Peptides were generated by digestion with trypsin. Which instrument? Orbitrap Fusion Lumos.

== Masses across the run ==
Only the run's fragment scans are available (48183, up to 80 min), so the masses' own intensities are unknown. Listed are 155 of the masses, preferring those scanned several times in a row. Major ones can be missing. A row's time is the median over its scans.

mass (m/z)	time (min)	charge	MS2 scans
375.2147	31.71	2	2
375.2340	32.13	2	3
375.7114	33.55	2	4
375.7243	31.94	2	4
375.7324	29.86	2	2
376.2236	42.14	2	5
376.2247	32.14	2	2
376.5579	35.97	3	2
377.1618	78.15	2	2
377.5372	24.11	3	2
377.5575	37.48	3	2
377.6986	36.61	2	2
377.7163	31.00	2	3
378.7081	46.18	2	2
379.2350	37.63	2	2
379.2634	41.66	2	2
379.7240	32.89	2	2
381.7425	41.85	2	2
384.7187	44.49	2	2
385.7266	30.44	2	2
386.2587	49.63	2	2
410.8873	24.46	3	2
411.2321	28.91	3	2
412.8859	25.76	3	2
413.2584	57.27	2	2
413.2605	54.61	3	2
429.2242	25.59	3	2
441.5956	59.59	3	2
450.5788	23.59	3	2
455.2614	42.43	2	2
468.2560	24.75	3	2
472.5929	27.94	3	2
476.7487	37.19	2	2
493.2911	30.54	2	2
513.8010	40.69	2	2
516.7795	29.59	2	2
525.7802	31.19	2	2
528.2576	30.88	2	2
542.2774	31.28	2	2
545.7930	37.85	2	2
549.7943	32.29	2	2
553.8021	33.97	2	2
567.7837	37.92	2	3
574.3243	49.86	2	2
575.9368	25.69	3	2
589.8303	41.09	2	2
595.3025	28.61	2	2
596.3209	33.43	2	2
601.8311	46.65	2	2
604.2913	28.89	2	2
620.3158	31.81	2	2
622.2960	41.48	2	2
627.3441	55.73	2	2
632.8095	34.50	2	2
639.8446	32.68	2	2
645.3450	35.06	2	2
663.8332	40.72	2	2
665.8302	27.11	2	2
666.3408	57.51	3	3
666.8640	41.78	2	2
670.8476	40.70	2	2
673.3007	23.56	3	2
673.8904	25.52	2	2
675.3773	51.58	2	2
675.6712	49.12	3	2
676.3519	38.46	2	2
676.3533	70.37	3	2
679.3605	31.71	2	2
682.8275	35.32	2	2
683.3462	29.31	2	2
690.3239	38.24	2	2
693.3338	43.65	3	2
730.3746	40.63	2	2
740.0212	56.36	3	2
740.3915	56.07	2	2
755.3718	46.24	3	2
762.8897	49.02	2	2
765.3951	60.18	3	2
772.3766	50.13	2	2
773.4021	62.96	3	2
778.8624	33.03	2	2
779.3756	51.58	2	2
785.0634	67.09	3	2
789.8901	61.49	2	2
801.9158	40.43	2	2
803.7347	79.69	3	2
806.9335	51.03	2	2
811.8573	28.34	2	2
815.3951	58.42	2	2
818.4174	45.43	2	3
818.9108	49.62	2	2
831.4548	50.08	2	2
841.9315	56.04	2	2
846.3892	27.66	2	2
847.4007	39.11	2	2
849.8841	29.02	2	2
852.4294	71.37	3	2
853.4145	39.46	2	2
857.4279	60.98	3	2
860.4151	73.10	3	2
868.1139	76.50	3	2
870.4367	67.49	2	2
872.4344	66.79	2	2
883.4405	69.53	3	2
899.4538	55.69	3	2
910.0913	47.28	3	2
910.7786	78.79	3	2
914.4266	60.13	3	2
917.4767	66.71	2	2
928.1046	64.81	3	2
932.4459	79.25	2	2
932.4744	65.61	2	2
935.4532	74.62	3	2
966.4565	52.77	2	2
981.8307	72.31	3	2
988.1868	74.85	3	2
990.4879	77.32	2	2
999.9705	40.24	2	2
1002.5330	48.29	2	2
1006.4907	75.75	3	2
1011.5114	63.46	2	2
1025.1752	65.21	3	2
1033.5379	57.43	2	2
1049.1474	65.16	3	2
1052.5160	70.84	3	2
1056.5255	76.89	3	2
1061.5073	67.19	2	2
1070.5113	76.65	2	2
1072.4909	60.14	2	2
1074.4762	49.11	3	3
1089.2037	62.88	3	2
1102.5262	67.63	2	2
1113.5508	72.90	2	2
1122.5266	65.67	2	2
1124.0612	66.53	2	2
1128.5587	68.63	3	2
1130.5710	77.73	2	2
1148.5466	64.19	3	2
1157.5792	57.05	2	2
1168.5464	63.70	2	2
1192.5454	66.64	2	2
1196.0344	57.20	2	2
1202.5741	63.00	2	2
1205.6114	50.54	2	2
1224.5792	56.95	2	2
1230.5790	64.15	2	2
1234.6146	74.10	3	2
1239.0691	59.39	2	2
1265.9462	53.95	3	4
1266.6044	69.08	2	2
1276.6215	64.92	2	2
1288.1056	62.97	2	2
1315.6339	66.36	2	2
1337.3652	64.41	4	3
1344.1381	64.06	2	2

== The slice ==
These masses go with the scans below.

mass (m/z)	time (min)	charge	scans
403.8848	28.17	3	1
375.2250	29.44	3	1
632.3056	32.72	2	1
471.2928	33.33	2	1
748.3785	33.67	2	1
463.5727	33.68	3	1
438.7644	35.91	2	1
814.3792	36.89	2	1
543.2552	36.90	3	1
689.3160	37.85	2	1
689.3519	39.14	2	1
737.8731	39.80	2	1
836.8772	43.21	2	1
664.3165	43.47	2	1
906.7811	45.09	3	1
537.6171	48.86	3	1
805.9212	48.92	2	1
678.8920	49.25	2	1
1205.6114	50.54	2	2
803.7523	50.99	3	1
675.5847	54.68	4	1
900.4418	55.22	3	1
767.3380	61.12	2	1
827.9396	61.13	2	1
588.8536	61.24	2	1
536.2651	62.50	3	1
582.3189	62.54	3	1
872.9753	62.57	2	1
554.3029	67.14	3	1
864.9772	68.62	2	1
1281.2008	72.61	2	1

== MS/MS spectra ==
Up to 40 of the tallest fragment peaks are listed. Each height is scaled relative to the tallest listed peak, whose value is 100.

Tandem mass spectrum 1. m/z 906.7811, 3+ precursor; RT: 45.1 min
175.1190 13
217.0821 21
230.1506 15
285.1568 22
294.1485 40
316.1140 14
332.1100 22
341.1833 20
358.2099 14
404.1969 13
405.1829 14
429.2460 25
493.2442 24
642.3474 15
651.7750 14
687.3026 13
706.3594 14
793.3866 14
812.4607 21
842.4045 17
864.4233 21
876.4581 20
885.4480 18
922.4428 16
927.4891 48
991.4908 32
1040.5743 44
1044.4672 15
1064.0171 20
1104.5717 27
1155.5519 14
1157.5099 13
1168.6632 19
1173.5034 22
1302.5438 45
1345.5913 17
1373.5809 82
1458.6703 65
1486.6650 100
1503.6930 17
Peak labels:
- 217.0821: b2
- 230.1506: y2-CH4SO
- 285.1568: internal GLN
- 294.1485: y2
- 316.1140: internal DEA
- 332.1100: b3
- 358.2099: y3-CH4SO
- 404.1969: y3-H2O
- 405.1829: y3-NH3
- 429.2460: y4-CH4SO
- 493.2442: y4
- 651.7750: b11++
- 687.3026: b12++
- 706.3594: y6
- 812.4607: y8-CH4SO
- 864.4233: b15++
- 876.4581: y8
- 885.4480: precursor-CH4SO+++
- 927.4891: y9-CH4SO
- 991.4908: y9
- 1040.5743: y10-CH4SO
- 1044.4672: b9
- 1064.0171: b19++
- 1104.5717: y10
- 1168.6632: y11-CH4SO
- 1173.5034: b10
- 1302.5438: b11
- 1345.5913: a12
- 1373.5809: b12
- 1458.6703: a13
- 1486.6650: b13
Putative peptide: TDDEAVQREEEAIKLDGLNVAQM(+15.99)K (99%)

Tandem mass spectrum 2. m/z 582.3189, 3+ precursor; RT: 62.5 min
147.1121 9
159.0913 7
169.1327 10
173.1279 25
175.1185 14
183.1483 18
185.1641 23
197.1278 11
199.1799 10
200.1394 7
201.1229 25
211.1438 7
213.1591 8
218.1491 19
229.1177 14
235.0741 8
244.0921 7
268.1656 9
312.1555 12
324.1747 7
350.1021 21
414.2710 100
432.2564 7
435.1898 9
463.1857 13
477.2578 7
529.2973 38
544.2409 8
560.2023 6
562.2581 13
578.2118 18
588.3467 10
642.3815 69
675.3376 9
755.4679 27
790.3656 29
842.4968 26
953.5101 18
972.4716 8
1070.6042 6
Peak labels:
- 147.1121: y1
- 169.1327: internal PV-CO
- 185.1641: a2
- 197.1278: internal PV
- 200.1394: y2-H2O
- 201.1229: y2-NH3
- 213.1591: b2
- 218.1491: y2
- 229.1177: internal DI
- 235.0741: internal SM(+15.99)
- 268.1656: internal PVA
- 312.1555: internal DPV
- 350.1021: internal SM(+15.99)D
- 414.2710: y4
- 463.1857: internal LSM(+15.99)D
- 529.2973: y5
- 544.2409: b5-H2O
- 562.2581: b5
- 642.3815: y6
- 675.3376: b6
- 755.4679: y7
- 790.3656: b7
- 842.4968: y8
- 972.4716: b9-H2O
- 1070.6042: y10
Putative peptide: VLSM(+15.99)DIDLSLLDPVAK (99%)

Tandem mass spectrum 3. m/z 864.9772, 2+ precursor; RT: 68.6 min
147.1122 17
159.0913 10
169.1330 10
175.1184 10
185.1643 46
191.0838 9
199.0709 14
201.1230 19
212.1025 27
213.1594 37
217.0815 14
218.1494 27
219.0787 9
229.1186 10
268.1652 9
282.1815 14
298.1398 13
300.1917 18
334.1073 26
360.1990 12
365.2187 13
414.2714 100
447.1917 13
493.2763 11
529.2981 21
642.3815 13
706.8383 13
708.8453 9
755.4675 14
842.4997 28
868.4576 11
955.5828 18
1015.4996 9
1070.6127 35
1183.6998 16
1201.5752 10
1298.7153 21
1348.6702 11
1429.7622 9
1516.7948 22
Against scan 2, the neutral mass is about 16.00 Da lighter. Shared peaks include that scan's y1, y2, y4, y5, y6, y7, y8 and y10.
Peak labels:
- 147.1122: y1
- 185.1643: a2
- 191.0838: internal SM-CO
- 201.1230: y2-NH3
- 213.1594: b2
- 218.1494: y2
- 219.0787: internal SM
- 229.1186: internal DI
- 268.1652: internal PVA
- 282.1815: b3-H2O
- 300.1917: b3
- 334.1073: internal SMD
- 414.2714: y4
- 447.1917: internal LSMD
- 529.2981: y5
- 642.3815: y6
- 755.4675: y7
- 842.4997: y8
- 955.5828: y9
- 1070.6127: y10
- 1183.6998: y11
- 1298.7153: y12
- 1429.7622: y13
- 1516.7948: y14
Putative peptide: VLSMDIDLSLLDPVAK (99%)

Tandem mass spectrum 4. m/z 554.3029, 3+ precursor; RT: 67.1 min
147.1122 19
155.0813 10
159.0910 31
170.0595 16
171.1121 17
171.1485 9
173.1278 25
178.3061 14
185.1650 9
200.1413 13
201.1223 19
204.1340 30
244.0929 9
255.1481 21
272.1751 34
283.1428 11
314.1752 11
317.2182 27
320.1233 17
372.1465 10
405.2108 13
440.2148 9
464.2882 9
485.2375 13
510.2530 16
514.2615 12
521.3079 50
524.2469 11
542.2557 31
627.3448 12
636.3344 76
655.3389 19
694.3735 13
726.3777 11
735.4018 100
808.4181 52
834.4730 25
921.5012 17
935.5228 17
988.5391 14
Peak labels: none made
Putative peptide: no reliable match

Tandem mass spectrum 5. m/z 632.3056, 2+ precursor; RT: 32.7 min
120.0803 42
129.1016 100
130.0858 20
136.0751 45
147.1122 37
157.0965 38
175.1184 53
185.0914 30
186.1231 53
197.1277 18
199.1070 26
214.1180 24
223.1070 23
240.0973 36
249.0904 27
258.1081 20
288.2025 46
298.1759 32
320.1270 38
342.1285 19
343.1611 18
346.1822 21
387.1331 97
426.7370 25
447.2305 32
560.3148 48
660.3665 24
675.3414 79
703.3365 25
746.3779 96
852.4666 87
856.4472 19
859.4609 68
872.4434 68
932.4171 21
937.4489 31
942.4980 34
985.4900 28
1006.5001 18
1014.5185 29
Peak labels:
- 175.1184: y1
- 185.0914: b2-CH4SO
- 249.0904: b2
- 288.2025: y2
- 320.1270: b3
- 660.3665: y6
- 872.4434: y8
- 1014.5185: y10
Putative peptide: TM(+15.99)AAPDSGLDIR via the M+1 peak (99%)

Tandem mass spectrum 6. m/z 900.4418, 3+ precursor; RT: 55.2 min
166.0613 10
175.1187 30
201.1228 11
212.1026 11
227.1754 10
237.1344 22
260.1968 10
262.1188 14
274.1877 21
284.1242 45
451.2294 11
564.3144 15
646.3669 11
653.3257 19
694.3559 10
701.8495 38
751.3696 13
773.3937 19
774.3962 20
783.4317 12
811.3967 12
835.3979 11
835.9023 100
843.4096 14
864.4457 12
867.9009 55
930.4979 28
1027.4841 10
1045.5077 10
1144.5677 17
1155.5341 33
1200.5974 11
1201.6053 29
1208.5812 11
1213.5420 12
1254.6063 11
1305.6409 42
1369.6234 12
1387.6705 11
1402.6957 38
Peak labels:
- 175.1187: y1
- 646.3669: y5
- 653.3257: y10++
- 701.8495: y11++
- 783.4317: y6
- 864.4457: b8
- 930.4979: y7
- 1027.4841: b18++
- 1045.5077: y8
- 1208.5812: y9
- 1254.6063: b22-NH3++
- 1305.6409: y10
- 1402.6957: y11
Putative peptide: LHENTIGVMTNSPPYDFHMLNLR (90%)

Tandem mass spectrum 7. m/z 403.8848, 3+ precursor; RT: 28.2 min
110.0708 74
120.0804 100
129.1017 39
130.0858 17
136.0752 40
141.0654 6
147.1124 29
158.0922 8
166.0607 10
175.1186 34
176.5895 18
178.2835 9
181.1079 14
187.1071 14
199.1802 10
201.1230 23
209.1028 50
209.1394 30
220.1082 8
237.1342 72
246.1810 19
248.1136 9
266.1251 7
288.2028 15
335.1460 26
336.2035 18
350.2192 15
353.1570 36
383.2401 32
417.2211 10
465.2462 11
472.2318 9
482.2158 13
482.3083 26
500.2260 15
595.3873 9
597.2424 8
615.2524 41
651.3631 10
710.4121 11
Peak labels:
- 110.0708: imm(H)
- 120.0804: imm(F)
- 129.1017: y1-H2O
- 130.0858: y1-NH3
- 147.1124: y1
- 181.1079: a2
- 209.1028: b2
- 209.1394: internal VH-CO
- 237.1342: internal VH
- 246.1810: y2
- 248.1136: b3-H2O
- 266.1251: b3
- 335.1460: b4-H2O
- 336.2035: internal VHV
- 350.2192: internal IVH
- 353.1570: b4
- 383.2401: y3
- 465.2462: internal DIVH
- 472.2318: a5
- 482.2158: b5-H2O
- 482.3083: y4
- 500.2260: b5
- 595.3873: y5
- 597.2424: b6-H2O
- 615.2524: b6
- 710.4121: y6
Putative peptide: HAGSFDIVHVK (99%)

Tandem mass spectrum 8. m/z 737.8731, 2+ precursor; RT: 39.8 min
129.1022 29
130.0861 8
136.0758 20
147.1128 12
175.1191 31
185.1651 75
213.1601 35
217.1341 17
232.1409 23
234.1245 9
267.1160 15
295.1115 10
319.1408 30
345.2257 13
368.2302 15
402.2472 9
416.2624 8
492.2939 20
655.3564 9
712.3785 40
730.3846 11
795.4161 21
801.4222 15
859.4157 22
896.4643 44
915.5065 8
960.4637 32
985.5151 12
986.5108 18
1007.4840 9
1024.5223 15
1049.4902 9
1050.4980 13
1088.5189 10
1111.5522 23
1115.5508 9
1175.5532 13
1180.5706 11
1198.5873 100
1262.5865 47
Peak labels:
- 136.0758: imm(Y)
- 175.1191: y1
- 185.1651: a2
- 213.1601: b2
- 232.1409: y2
- 345.2257: y3
- 492.2939: y4
- 655.3564: y5
- 712.3785: y6
- 795.4161: y7-CH4SO
- 859.4157: y7
- 896.4643: y8-CH4SO
- 960.4637: y8
- 1024.5223: y9-CH4SO
- 1088.5189: y9
- 1111.5522: y10-CH4SO
- 1175.5532: y10
- 1198.5873: y11-CH4SO
- 1262.5865: y11
Putative peptide: IVSSQTM(+15.99)GYFLGR (99%)

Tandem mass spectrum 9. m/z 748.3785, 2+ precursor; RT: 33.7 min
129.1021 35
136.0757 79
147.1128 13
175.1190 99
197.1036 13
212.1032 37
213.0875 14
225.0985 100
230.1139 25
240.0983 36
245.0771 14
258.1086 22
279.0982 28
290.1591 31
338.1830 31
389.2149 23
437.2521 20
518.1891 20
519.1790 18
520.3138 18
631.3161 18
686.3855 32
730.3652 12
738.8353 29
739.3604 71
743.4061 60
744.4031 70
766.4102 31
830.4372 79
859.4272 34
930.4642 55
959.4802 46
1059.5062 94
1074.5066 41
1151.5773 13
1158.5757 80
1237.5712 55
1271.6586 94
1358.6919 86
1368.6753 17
Peak labels:
- 175.1190: y1
- 197.1036: a2
- 225.0985: b2
- 338.1830: b3
- 437.2521: b4
- 631.3161: y6
- 744.4031: y7
- 859.4272: y8
- 930.4642: y9
- 1059.5062: y10
- 1158.5757: y11
- 1271.6586: y12
- 1358.6919: y13
Putative peptide: HSLVEADIAAQADR (99%)

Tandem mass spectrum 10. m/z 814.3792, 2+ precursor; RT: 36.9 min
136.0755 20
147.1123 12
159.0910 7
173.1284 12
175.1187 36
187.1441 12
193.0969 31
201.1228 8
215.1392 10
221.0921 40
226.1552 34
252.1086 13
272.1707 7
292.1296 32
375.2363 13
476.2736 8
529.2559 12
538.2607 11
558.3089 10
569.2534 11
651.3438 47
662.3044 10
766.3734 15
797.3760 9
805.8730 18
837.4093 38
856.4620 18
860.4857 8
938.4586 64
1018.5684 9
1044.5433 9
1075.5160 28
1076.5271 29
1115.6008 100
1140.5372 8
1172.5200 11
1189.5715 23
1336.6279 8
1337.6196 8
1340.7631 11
Peak labels:
- 136.0755: imm(Y)
- 173.1284: internal TV-CO
- 175.1187: y1
- 193.0969: a2
- 201.1228: internal TV
- 221.0921: b2
- 252.1086: internal NH
- 292.1296: b3
- 375.2363: y3
- 529.2559: y9-H2O++
- 538.2607: y9++
- 651.3438: y5
- 766.3734: y6
- 805.8730: precursor-NH3++
- 837.4093: y7
- 938.4586: y8
- 1075.5160: y9
- 1076.5271: y9 iso1
- 1336.6279: y11
- 1337.6196: y11 iso1
Putative peptide: GYAFNHTADFETVR (99%)

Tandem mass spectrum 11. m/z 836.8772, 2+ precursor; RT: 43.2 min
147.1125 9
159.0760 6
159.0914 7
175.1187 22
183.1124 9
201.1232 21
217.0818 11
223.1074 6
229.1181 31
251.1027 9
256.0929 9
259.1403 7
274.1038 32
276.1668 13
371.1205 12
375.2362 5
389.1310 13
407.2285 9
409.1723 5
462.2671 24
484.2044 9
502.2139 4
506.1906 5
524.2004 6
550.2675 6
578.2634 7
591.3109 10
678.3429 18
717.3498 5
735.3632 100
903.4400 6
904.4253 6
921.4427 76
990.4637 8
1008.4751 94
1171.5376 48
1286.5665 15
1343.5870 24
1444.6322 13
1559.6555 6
Peak labels:
- 159.0760: internal TG
- 159.0914: imm(W)
- 175.1187: y1
- 201.1232: a2
- 217.0818: internal DT
- 223.1074: internal YS-CO
- 229.1181: b2
- 251.1027: internal YS
- 256.0929: internal DTG-H2O
- 259.1403: y2-NH3
- 274.1038: internal DTG
- 276.1668: y2
- 375.2362: y3
- 389.1310: internal DTGN(+0.98)
- 462.2671: y4
- 484.2044: b5-H2O
- 502.2139: b5
- 591.3109: y5
- 678.3429: y6
- 717.3498: y7-H2O
- 735.3632: y7
- 903.4400: y8-H2O
- 921.4427: y8
- 990.4637: y9-H2O
- 1008.4751: y9
- 1171.5376: y10
- 1286.5665: y11
- 1343.5870: y12
- 1444.6322: y13
- 1559.6555: y14
Putative peptide: LDTGN(+0.98)YSWGSESVTR (99%)

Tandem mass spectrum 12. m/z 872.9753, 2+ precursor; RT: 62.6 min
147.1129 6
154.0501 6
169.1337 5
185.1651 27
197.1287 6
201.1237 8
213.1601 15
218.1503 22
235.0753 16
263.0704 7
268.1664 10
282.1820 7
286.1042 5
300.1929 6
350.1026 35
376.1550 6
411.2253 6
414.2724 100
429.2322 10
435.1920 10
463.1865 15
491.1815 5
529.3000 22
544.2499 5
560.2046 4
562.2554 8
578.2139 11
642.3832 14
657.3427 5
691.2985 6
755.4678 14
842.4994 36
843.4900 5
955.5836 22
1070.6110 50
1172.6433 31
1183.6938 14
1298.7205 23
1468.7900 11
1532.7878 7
Same neutral mass as scan 2, at another charge and at about the same time. Recurring here: scan 2's y1, y2, y4, y5, y6, y7, y8 and y10.
Peak labels:
- 147.1129: y1
- 169.1337: internal PV-CO
- 185.1651: a2
- 197.1287: internal PV
- 201.1237: y2-NH3
- 213.1601: b2
- 218.1503: y2
- 235.0753: internal SM(+15.99)
- 263.0704: internal M(+15.99)D
- 268.1664: internal PVA
- 282.1820: b3-H2O
- 300.1929: b3
- 350.1026: internal SM(+15.99)D
- 376.1550: internal M(+15.99)DI
- 414.2724: y4
- 429.2322: internal IDLS
- 463.1865: internal LSM(+15.99)D
- 491.1815: internal M(+15.99)DID
- 529.3000: y5
- 544.2499: b5-H2O
- 562.2554: b5
- 642.3832: y6
- 755.4678: y7
- 842.4994: y8
- 955.5836: y9
- 1070.6110: y10
- 1183.6938: y11
- 1298.7205: y12
- 1468.7900: y14-CH4SO
- 1532.7878: y14
Putative peptide: VLSM(+15.99)DIDLSLLDPVAK (99%)

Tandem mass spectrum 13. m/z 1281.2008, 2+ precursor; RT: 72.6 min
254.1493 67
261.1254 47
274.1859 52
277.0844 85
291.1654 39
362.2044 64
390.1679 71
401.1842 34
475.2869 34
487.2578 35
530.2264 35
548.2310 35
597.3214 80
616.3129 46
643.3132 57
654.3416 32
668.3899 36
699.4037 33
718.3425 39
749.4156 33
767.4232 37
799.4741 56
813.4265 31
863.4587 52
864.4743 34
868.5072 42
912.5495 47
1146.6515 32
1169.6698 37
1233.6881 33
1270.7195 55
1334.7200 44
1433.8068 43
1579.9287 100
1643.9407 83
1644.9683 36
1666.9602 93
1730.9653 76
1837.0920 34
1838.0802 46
Peak labels:
- 254.1493: b3-H2O
- 261.1254: internal LM(+15.99)
- 277.0844: internal M(+15.99)E
- 291.1654: y3
- 362.2044: y4
- 390.1679: internal LM(+15.99)E
- 401.1842: b4-H2O
- 475.2869: y5
- 530.2264: b5-H2O
- 548.2310: b5
- 597.3214: b6-CH4SO
- 643.3132: b6-H2O
- 654.3416: b7-CH4SO
- 699.4037: y7-NH3
- 718.3425: b7
- 767.4232: b8-CH4SO
- 813.4265: b8-H2O
- 863.4587: y8
- 912.5495: y9-CH4SO
- 1146.6515: y11
- 1233.6881: y12
- 1334.7200: y13
- 1433.8068: y14
- 1579.9287: y16-CH4SO
- 1643.9407: y16
- 1666.9602: y17-CH4SO
- 1730.9653: y17
Putative peptide: GTLM(+15.99)ELGISPIVTSGLIM(+15.99)QLLAGSK (99%)

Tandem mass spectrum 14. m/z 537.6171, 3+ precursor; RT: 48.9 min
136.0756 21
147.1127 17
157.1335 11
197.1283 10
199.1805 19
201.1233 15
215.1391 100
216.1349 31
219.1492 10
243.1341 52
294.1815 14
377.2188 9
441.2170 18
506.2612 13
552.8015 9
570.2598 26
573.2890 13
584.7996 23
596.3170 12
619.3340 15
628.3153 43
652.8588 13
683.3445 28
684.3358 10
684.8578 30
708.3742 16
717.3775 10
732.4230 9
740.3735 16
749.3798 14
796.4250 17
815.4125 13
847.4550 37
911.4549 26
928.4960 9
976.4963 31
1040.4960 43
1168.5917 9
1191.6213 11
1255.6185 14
Peak labels:
- 147.1127: y1
- 201.1233: internal LS
- 215.1391: a2
- 216.1349: internal SK
- 243.1341: b2
- 294.1815: y2
- 377.2188: y3-CH4SO
- 441.2170: y3
- 506.2612: y4-CH4SO
- 552.8015: y9-CH4SO++
- 570.2598: y4
- 584.7996: y9++
- 596.3170: y10-CH4SO++
- 628.3153: y10++
- 652.8588: y11-CH4SO++
- 683.3445: y5
- 684.8578: y11++
- 717.3775: y12-CH4SO++
- 740.3735: y12-H2O++
- 749.3798: y12++
- 796.4250: y6
- 815.4125: b7
- 847.4550: y7-CH4SO
- 911.4549: y7
- 928.4960: b8
- 976.4963: y8-CH4SO
- 1040.4960: y8
- 1168.5917: y9
- 1191.6213: y10-CH4SO
- 1255.6185: y10
Putative peptide: LELSKEDLLEM(+15.99)FK (99%)

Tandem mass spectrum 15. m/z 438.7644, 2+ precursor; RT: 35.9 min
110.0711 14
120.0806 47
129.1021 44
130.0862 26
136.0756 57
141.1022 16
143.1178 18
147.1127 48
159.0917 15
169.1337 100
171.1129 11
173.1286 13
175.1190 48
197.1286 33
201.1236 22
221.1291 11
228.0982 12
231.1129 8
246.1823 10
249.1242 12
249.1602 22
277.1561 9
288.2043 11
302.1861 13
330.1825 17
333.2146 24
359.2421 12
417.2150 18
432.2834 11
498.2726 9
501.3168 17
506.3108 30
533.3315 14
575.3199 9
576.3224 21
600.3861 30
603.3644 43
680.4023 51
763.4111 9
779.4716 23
Peak labels:
- 120.0806: imm(F)
- 129.1021: y1-H2O
- 130.0862: y1-NH3
- 147.1127: y1
- 169.1337: a2
- 173.1286: internal TV-CO
- 197.1286: b2
- 201.1236: internal TV
- 221.1291: internal FT-CO
- 231.1129: internal FT-H2O
- 246.1823: y2
- 249.1242: internal FT
- 333.2146: y3
- 432.2834: y4
- 533.3315: y5
- 680.4023: y6
- 779.4716: y7
Putative peptide: PVFTVSVK (99%)

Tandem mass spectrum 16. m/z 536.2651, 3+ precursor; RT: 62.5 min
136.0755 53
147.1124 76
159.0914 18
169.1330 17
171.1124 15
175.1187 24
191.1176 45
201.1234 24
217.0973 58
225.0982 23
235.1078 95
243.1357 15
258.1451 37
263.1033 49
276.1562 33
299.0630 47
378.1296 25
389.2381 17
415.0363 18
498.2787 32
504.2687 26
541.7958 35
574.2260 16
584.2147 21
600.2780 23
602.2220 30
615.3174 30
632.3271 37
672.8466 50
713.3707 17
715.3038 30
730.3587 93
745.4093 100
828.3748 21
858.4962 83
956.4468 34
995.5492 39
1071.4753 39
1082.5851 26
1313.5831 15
Peak labels:
- 147.1124: y1
- 225.0982: internal SH
- 235.1078: a2
- 243.1357: internal LE
- 258.1451: y2-H2O
- 263.1033: b2
- 276.1562: y2
- 378.1296: b3
- 389.2381: y3
- 498.2787: y8++
- 504.2687: y4
- 541.7958: y9++
- 632.3271: y5
- 672.8466: y11++
- 730.3587: y12++
- 745.4093: y6
- 858.4962: y7
- 995.5492: y8
- 1082.5851: y9
Putative peptide: FDDFSHLLQDLEK (99%)

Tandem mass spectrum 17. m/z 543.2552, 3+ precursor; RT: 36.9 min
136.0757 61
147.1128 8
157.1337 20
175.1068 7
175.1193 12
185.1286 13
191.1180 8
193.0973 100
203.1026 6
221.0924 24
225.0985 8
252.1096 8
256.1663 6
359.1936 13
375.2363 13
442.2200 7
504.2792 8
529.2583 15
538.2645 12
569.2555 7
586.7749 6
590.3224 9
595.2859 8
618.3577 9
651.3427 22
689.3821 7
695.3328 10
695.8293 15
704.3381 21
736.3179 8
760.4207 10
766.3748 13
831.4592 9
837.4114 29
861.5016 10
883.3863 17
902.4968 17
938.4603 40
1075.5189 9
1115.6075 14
Same neutral mass as scan 10, in a different charge state and at about the same time. Recurring here: that scan's y1, y3, y5, y6, y7, y8, y9 and y9++.
Peak labels:
- 136.0757: imm(Y)
- 175.1193: y1
- 193.0973: a2
- 221.0924: b2
- 252.1096: internal NH
- 375.2363: y3
- 504.2792: y4
- 529.2583: y9-H2O++
- 538.2645: y9++
- 586.7749: y10-NH3++
- 595.2859: y10++
- 651.3427: y5
- 695.3328: y12-H2O++
- 695.8293: y12-NH3++
- 704.3381: y12++
- 766.3748: y6
- 837.4114: y7
- 938.4603: y8
- 1075.5189: y9
Putative peptide: GYAFNHTADFETVR (99%)

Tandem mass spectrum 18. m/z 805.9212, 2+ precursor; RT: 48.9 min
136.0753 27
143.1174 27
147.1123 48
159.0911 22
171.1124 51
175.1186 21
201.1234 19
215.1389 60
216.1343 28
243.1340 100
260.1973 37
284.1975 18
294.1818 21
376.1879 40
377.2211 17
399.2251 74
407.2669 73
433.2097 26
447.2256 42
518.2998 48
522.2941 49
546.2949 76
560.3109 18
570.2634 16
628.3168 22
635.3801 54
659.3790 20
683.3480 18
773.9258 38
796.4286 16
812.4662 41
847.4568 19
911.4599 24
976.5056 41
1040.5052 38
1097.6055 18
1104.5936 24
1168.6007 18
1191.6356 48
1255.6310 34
Same neutral mass as scan 14, in a different charge state and at about the same time. The peaks in common include scan 14's y4, y5, y6, y7, y8, y9, y10 and y10++.
Peak labels:
- 147.1123: y1
- 215.1389: a2
- 243.1340: b2
- 294.1818: y2
- 377.2211: y3-CH4SO
- 447.2256: y7-H2O++
- 570.2634: y4
- 628.3168: y10++
- 683.3480: y5
- 773.9258: precursor-CH4SO++
- 796.4286: y6
- 847.4568: y7-CH4SO
- 911.4599: y7
- 976.5056: y8-CH4SO
- 1040.5052: y8
- 1104.5936: y9-CH4SO
- 1168.6007: y9
- 1191.6356: y10-CH4SO
- 1255.6310: y10
Putative peptide: LELSKEDLLEM(+15.99)FK (99%)

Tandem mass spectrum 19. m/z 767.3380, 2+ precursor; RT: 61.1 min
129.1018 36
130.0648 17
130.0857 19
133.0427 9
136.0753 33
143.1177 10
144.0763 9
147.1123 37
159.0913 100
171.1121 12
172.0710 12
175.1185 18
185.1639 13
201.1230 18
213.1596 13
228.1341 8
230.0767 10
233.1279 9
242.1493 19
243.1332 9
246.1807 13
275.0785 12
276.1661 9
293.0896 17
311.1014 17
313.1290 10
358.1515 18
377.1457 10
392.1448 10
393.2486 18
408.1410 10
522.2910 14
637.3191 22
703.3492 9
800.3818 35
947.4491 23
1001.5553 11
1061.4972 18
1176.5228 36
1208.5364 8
Peak labels:
- 129.1018: y1-H2O
- 130.0857: y1-NH3
- 136.0753: imm(Y)
- 144.0763: a2
- 147.1123: y1
- 159.0913: imm(W)
- 172.0710: b2
- 230.0767: internal DN
- 246.1807: y2
- 358.1515: b3
- 377.1457: internal DNF
- 392.1448: internal DEF
- 393.2486: y3
- 408.1410: internal YDE
- 522.2910: y4
- 637.3191: y5
- 800.3818: y6
- 947.4491: y7
- 1061.4972: y8
- 1176.5228: y9
Putative peptide: NGWDNFYDEFVK (99%)

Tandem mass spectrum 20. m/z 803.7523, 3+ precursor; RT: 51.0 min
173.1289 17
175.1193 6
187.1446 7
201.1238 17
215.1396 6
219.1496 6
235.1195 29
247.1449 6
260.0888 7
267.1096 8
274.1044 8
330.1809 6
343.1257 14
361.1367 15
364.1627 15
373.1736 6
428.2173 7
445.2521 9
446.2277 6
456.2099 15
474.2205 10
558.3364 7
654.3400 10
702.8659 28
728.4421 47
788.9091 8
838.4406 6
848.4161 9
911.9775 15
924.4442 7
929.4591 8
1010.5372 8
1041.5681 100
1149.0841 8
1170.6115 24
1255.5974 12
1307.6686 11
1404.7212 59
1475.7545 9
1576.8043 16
Peak labels:
- 173.1289: a2
- 175.1193: y1
- 187.1446: internal TI-CO
- 201.1238: b2
- 215.1396: internal TI
- 219.1496: internal FV-CO
- 235.1195: internal PH
- 247.1449: internal FV
- 260.0888: internal SGD
- 267.1096: internal HE
- 274.1044: internal GDT
- 361.1367: internal SGDT
- 364.1627: internal PHE
- 373.1736: b4
- 445.2521: y4
- 446.2277: a5
- 456.2099: b5-H2O
- 474.2205: b5
- 558.3364: y5
- 654.3400: y12++
- 702.8659: y13++
- 728.4421: y7
- 788.9091: y15++
- 838.4406: y16++
- 911.9775: y17++
- 1010.5372: y19-NH3++
- 1041.5681: y10
- 1170.6115: y11
- 1307.6686: y12
- 1404.7212: y13
- 1475.7545: y14
- 1576.8043: y15
Putative peptide: ISGDTIFVTAPHEPTDGIIGVNR (99%)

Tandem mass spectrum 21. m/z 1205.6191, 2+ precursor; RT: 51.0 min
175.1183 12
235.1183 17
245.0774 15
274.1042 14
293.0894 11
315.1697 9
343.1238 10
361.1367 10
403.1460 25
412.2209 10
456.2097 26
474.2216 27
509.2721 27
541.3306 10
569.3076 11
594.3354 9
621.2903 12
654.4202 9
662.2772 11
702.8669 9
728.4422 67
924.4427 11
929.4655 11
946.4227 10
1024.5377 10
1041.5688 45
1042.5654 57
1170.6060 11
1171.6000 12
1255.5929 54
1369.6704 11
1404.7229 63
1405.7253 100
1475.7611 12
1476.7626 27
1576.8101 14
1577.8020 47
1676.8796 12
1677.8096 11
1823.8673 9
Peak labels: none made
Putative peptide: none found

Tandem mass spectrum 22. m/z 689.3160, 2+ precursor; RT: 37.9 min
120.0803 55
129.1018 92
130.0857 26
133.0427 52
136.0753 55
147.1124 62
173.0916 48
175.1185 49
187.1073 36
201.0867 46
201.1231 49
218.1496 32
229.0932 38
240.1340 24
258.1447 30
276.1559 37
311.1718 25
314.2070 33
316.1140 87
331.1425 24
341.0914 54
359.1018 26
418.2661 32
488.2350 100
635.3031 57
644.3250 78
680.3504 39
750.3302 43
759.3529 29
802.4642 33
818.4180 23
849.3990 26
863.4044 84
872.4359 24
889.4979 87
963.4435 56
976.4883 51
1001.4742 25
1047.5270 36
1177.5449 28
Peak labels:
- 120.0803: imm(F)
- 129.1018: y1-H2O
- 130.0857: y1-NH3
- 147.1124: y1
- 173.0916: a2
- 201.0867: b2
- 258.1447: y2-H2O
- 276.1559: y2
- 316.1140: b3
- 488.2350: y4
- 635.3031: y5
- 750.3302: y6
- 849.3990: y7
- 963.4435: y8
- 1177.5449: y10
Putative peptide: AEDVNVDFPDEK (99%)

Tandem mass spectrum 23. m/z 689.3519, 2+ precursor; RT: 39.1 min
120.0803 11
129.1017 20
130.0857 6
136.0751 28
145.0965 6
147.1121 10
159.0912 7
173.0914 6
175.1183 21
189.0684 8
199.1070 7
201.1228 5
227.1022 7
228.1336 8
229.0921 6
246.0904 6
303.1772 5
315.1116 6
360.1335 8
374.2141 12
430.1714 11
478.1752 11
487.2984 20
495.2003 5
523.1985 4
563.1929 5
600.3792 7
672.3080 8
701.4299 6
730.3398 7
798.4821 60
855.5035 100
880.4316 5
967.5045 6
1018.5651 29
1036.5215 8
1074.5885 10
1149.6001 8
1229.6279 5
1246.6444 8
Peak labels:
- 136.0751: imm(Y)
- 175.1183: y1
- 189.0684: b2
- 199.1070: internal PT
- 229.0921: internal GGN
- 246.0904: b3
- 303.1772: y2
- 360.1335: b4
- 374.2141: y3
- 487.2984: y4
- 495.2003: a5
- 523.1985: b5
- 563.1929: b6-NH3
- 600.3792: y5
- 701.4299: y6
- 798.4821: y7
- 855.5035: y8
- 1018.5651: y9
- 1229.6279: y12-NH3
- 1246.6444: y12
Putative peptide: MGGNYGPTILAQR (99%)

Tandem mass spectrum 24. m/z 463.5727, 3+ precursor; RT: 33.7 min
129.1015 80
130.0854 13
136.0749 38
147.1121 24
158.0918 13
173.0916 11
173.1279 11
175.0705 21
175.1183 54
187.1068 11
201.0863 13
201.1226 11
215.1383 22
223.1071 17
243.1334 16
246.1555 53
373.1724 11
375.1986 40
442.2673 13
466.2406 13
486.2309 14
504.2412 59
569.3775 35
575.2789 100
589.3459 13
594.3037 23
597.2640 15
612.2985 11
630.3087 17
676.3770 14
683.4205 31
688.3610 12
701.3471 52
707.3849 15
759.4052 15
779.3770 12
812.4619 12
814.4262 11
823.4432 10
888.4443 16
Peak labels:
- 158.0918: y1-NH3
- 173.0916: internal EA-CO
- 175.0705: a2
- 175.1183: y1
- 201.0863: internal EA
- 246.1555: y2
- 373.1724: b4
- 375.1986: y3
- 442.2673: internal IKEA
- 486.2309: y4-H2O
- 504.2412: y4
- 575.2789: y5
- 612.2985: b6-H2O
- 630.3087: b6
- 688.3610: y6
- 701.3471: b7
- 759.4052: y7
- 814.4262: b8
- 888.4443: y8
Putative peptide: DSGIKEALAEEAR (99%)

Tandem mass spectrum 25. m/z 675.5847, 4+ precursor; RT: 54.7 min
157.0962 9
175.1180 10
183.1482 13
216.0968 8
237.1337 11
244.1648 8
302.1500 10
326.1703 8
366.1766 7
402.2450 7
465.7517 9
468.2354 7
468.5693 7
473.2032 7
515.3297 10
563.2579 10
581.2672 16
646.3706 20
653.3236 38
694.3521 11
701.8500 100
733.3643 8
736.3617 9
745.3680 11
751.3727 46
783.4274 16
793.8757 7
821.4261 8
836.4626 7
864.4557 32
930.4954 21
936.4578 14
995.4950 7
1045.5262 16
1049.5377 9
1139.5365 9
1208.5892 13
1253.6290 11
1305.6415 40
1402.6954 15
Same neutral mass as scan 6, at another charge. Shared peaks include that scan's y6, y7, y8, y9, y10, y10++, y11 and y11++.
Peak labels:
- 157.0962: internal GV
- 175.1180: y1
- 216.0968: internal NT
- 402.2450: y3
- 465.7517: y7++
- 468.2354: y11+++
- 468.5693: y11+++ iso1
- 473.2032: internal PPYD
- 515.3297: y4
- 646.3706: y5
- 653.3236: y10++
- 701.8500: y11++
- 736.3617: y12-H2O++
- 745.3680: y12++
- 783.4274: y6
- 793.8757: y13-NH3++
- 836.4626: a8
- 864.4557: b8
- 930.4954: y7
- 995.4950: b9
- 1045.5262: y8
- 1208.5892: y9
- 1305.6415: y10
- 1402.6954: y11
Putative peptide: LHENTIGVMTNSPPYDFHMLNLR (99%)

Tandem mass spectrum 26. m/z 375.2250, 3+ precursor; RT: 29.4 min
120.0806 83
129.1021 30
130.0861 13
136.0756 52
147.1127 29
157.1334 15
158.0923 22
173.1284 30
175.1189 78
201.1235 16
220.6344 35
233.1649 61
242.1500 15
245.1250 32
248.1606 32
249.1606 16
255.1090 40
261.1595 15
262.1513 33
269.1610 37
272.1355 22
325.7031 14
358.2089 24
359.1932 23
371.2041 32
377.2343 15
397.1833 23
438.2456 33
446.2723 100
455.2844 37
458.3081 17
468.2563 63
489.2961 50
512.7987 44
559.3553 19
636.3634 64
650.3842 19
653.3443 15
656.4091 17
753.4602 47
Peak labels:
- 158.0923: y1-NH3
- 173.1284: internal LS-CO
- 175.1189: y1
- 201.1235: internal LS
- 245.1250: y2-NH3
- 262.1513: y2
- 272.1355: internal N(+0.98)R
- 358.2089: y3-NH3
- 371.2041: b3
- 377.2343: y7++
- 446.2723: y4
- 455.2844: y8++
- 468.2563: b4
- 512.7987: y9++
- 559.3553: y5
- 656.4091: y6
- 753.4602: y7
Putative peptide: VN(+0.98)RPPIALSR (99%)

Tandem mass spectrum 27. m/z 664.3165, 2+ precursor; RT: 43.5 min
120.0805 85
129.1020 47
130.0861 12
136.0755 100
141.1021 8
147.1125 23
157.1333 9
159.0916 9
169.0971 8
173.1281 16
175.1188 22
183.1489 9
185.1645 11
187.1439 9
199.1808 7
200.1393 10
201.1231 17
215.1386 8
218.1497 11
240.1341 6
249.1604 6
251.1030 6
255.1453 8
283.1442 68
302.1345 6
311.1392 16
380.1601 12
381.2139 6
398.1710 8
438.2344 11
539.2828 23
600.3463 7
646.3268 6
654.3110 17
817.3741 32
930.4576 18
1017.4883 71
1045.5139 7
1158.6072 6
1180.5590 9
Peak labels:
- 120.0805: imm(F)
- 129.1020: y1-H2O
- 130.0861: y1-NH3
- 136.0755: imm(Y)
- 147.1125: y1
- 200.1393: y2-H2O
- 201.1231: y2-NH3
- 218.1497: y2
- 251.1030: internal YS
- 283.1442: a2
- 311.1392: b2
- 380.1601: b3-H2O
- 381.2139: y3
- 398.1710: b3
- 438.2344: y4
- 539.2828: y5
- 654.3110: y6
- 817.3741: y7
- 930.4576: y8
- 1017.4883: y9
- 1180.5590: y10
Putative peptide: FYSLYDTGYAK (99%)

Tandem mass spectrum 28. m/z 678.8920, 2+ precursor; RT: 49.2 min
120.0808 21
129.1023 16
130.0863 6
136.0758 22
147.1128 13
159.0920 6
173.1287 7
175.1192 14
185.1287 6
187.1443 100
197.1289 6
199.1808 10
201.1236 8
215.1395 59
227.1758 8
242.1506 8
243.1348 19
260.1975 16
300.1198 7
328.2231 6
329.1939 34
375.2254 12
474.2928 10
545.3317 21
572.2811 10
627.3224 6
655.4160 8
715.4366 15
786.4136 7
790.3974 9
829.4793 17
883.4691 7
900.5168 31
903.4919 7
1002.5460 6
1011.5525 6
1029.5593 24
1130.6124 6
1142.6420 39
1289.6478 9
Peak labels:
- 129.1023: y1-H2O
- 130.0863: y1-NH3
- 147.1128: y1
- 185.1287: internal IA
- 187.1443: a2
- 197.1289: b2-H2O
- 199.1808: internal IL-CO
- 215.1395: b2
- 227.1758: internal IL
- 242.1506: internal GIA
- 243.1348: internal LE
- 260.1975: y2
- 328.2231: b3
- 375.2254: y3
- 474.2928: y4
- 545.3317: y5
- 715.4366: y7
- 829.4793: y8
- 900.5168: y9
- 1011.5525: y10-H2O
- 1029.5593: y10
- 1142.6420: y11
Putative peptide: TILEANGIAVDLK (99%)

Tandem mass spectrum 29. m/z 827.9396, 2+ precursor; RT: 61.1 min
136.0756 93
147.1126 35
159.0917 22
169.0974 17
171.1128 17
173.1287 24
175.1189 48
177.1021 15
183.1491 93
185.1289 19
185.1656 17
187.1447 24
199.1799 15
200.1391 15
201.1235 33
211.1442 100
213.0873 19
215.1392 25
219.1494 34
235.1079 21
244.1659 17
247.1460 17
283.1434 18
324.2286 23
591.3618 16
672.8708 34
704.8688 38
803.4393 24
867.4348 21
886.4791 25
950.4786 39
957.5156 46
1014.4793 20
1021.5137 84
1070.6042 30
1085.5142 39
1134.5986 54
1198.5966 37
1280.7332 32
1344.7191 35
Peak labels:
- 175.1189: y1
- 219.1494: a2
- 247.1460: b2
- 324.2286: internal PLL
- 591.3618: y5
- 672.8708: y12-CH4SO++
- 704.8688: y12++
- 803.4393: y7-CH4SO
- 867.4348: y7
- 950.4786: y8-CH4SO
- 1014.4793: y8
- 1021.5137: y9-CH4SO
- 1085.5142: y9
- 1134.5986: y10-CH4SO
- 1198.5966: y10
Putative peptide: VFPLLAM(+15.99)EM(+15.99)FGVIR (99%)

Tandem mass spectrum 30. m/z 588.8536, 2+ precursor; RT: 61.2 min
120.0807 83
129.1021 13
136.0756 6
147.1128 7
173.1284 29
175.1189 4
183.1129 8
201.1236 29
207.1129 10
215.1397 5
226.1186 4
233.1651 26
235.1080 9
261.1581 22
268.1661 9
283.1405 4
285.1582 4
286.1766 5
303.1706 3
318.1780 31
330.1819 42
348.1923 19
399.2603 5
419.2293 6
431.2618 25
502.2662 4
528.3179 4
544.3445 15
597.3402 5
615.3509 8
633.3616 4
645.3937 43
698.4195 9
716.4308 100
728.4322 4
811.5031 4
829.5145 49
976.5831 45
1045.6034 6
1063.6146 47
Peak labels:
- 120.0807: imm(F)
- 129.1021: y1-H2O
- 147.1128: y1
- 173.1284: a2
- 183.1129: b2-H2O
- 201.1236: b2
- 207.1129: internal SF-CO
- 233.1651: internal FL-CO
- 235.1080: internal SF
- 261.1581: internal FL
- 330.1819: b3-H2O
- 348.1923: b3
- 419.2293: internal SFLA
- 645.3937: b6
- 698.4195: y7-H2O
- 716.4308: y7
- 811.5031: y8-H2O
- 829.5145: y8
- 976.5831: y9
- 1045.6034: y10-H2O
- 1063.6146: y10
Putative peptide: ISFLALDAAKK (99%)

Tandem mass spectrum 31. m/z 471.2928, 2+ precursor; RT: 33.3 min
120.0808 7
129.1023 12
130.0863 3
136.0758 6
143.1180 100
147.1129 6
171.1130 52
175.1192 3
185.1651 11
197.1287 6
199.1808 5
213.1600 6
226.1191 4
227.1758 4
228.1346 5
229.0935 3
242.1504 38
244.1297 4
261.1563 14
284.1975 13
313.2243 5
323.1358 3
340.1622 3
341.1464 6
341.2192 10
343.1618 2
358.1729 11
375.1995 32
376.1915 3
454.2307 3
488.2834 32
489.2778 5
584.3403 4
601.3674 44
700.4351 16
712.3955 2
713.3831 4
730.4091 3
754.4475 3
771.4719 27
Peak labels:
- 129.1023: y1-H2O
- 130.0863: y1-NH3
- 143.1180: a2
- 147.1129: y1
- 171.1130: b2
- 185.1651: internal VI-CO
- 199.1808: internal II-CO
- 213.1600: internal VI
- 227.1758: internal II
- 228.1346: internal IN
- 229.0935: internal NN
- 242.1504: b3
- 244.1297: y2-NH3
- 261.1563: y2
- 284.1975: internal IAV
- 313.2243: a4
- 341.2192: b4
- 358.1729: y3-NH3
- 375.1995: y3
- 488.2834: y4
- 584.3403: y5-NH3
- 601.3674: y5
- 700.4351: y6
- 754.4475: y7-NH3
- 771.4719: y7
Putative peptide: GIAVIINNK (98%)

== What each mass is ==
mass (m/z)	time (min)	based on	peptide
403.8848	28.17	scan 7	HAGSFDIVHVK
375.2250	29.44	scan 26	VN(+0.98)RPPIALSR
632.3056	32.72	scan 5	TM(+15.99)AAPDSGLDIR via the M+1 peak
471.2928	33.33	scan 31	GIAVIINNK
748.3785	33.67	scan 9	HSLVEADIAAQADR
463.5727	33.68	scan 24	DSGIKEALAEEAR
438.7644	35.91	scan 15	PVFTVSVK
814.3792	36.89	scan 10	GYAFNHTADFETVR
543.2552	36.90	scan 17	GYAFNHTADFETVR
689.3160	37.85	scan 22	AEDVNVDFPDEK
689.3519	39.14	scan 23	MGGNYGPTILAQR
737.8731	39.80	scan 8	IVSSQTM(+15.99)GYFLGR
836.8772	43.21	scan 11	LDTGN(+0.98)YSWGSESVTR
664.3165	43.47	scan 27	FYSLYDTGYAK
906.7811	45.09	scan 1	TDDEAVQREEEAIKLDGLNVAQM(+15.99)K
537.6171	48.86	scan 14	LELSKEDLLEM(+15.99)FK
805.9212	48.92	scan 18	LELSKEDLLEM(+15.99)FK
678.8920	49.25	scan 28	TILEANGIAVDLK
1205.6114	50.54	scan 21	unassigned
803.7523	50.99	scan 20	ISGDTIFVTAPHEPTDGIIGVNR
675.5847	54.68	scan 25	LHENTIGVMTNSPPYDFHMLNLR
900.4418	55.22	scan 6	LHENTIGVMTNSPPYDFHMLNLR
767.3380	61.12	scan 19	NGWDNFYDEFVK
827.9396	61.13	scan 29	VFPLLAM(+15.99)EM(+15.99)FGVIR
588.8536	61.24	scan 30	ISFLALDAAKK
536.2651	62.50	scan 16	FDDFSHLLQDLEK
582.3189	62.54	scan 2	VLSM(+15.99)DIDLSLLDPVAK
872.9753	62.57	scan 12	VLSM(+15.99)DIDLSLLDPVAK
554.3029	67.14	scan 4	unassigned
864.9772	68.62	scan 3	VLSMDIDLSLLDPVAK
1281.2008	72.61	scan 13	GTLM(+15.99)ELGISPIVTSGLIM(+15.99)QLLAGSK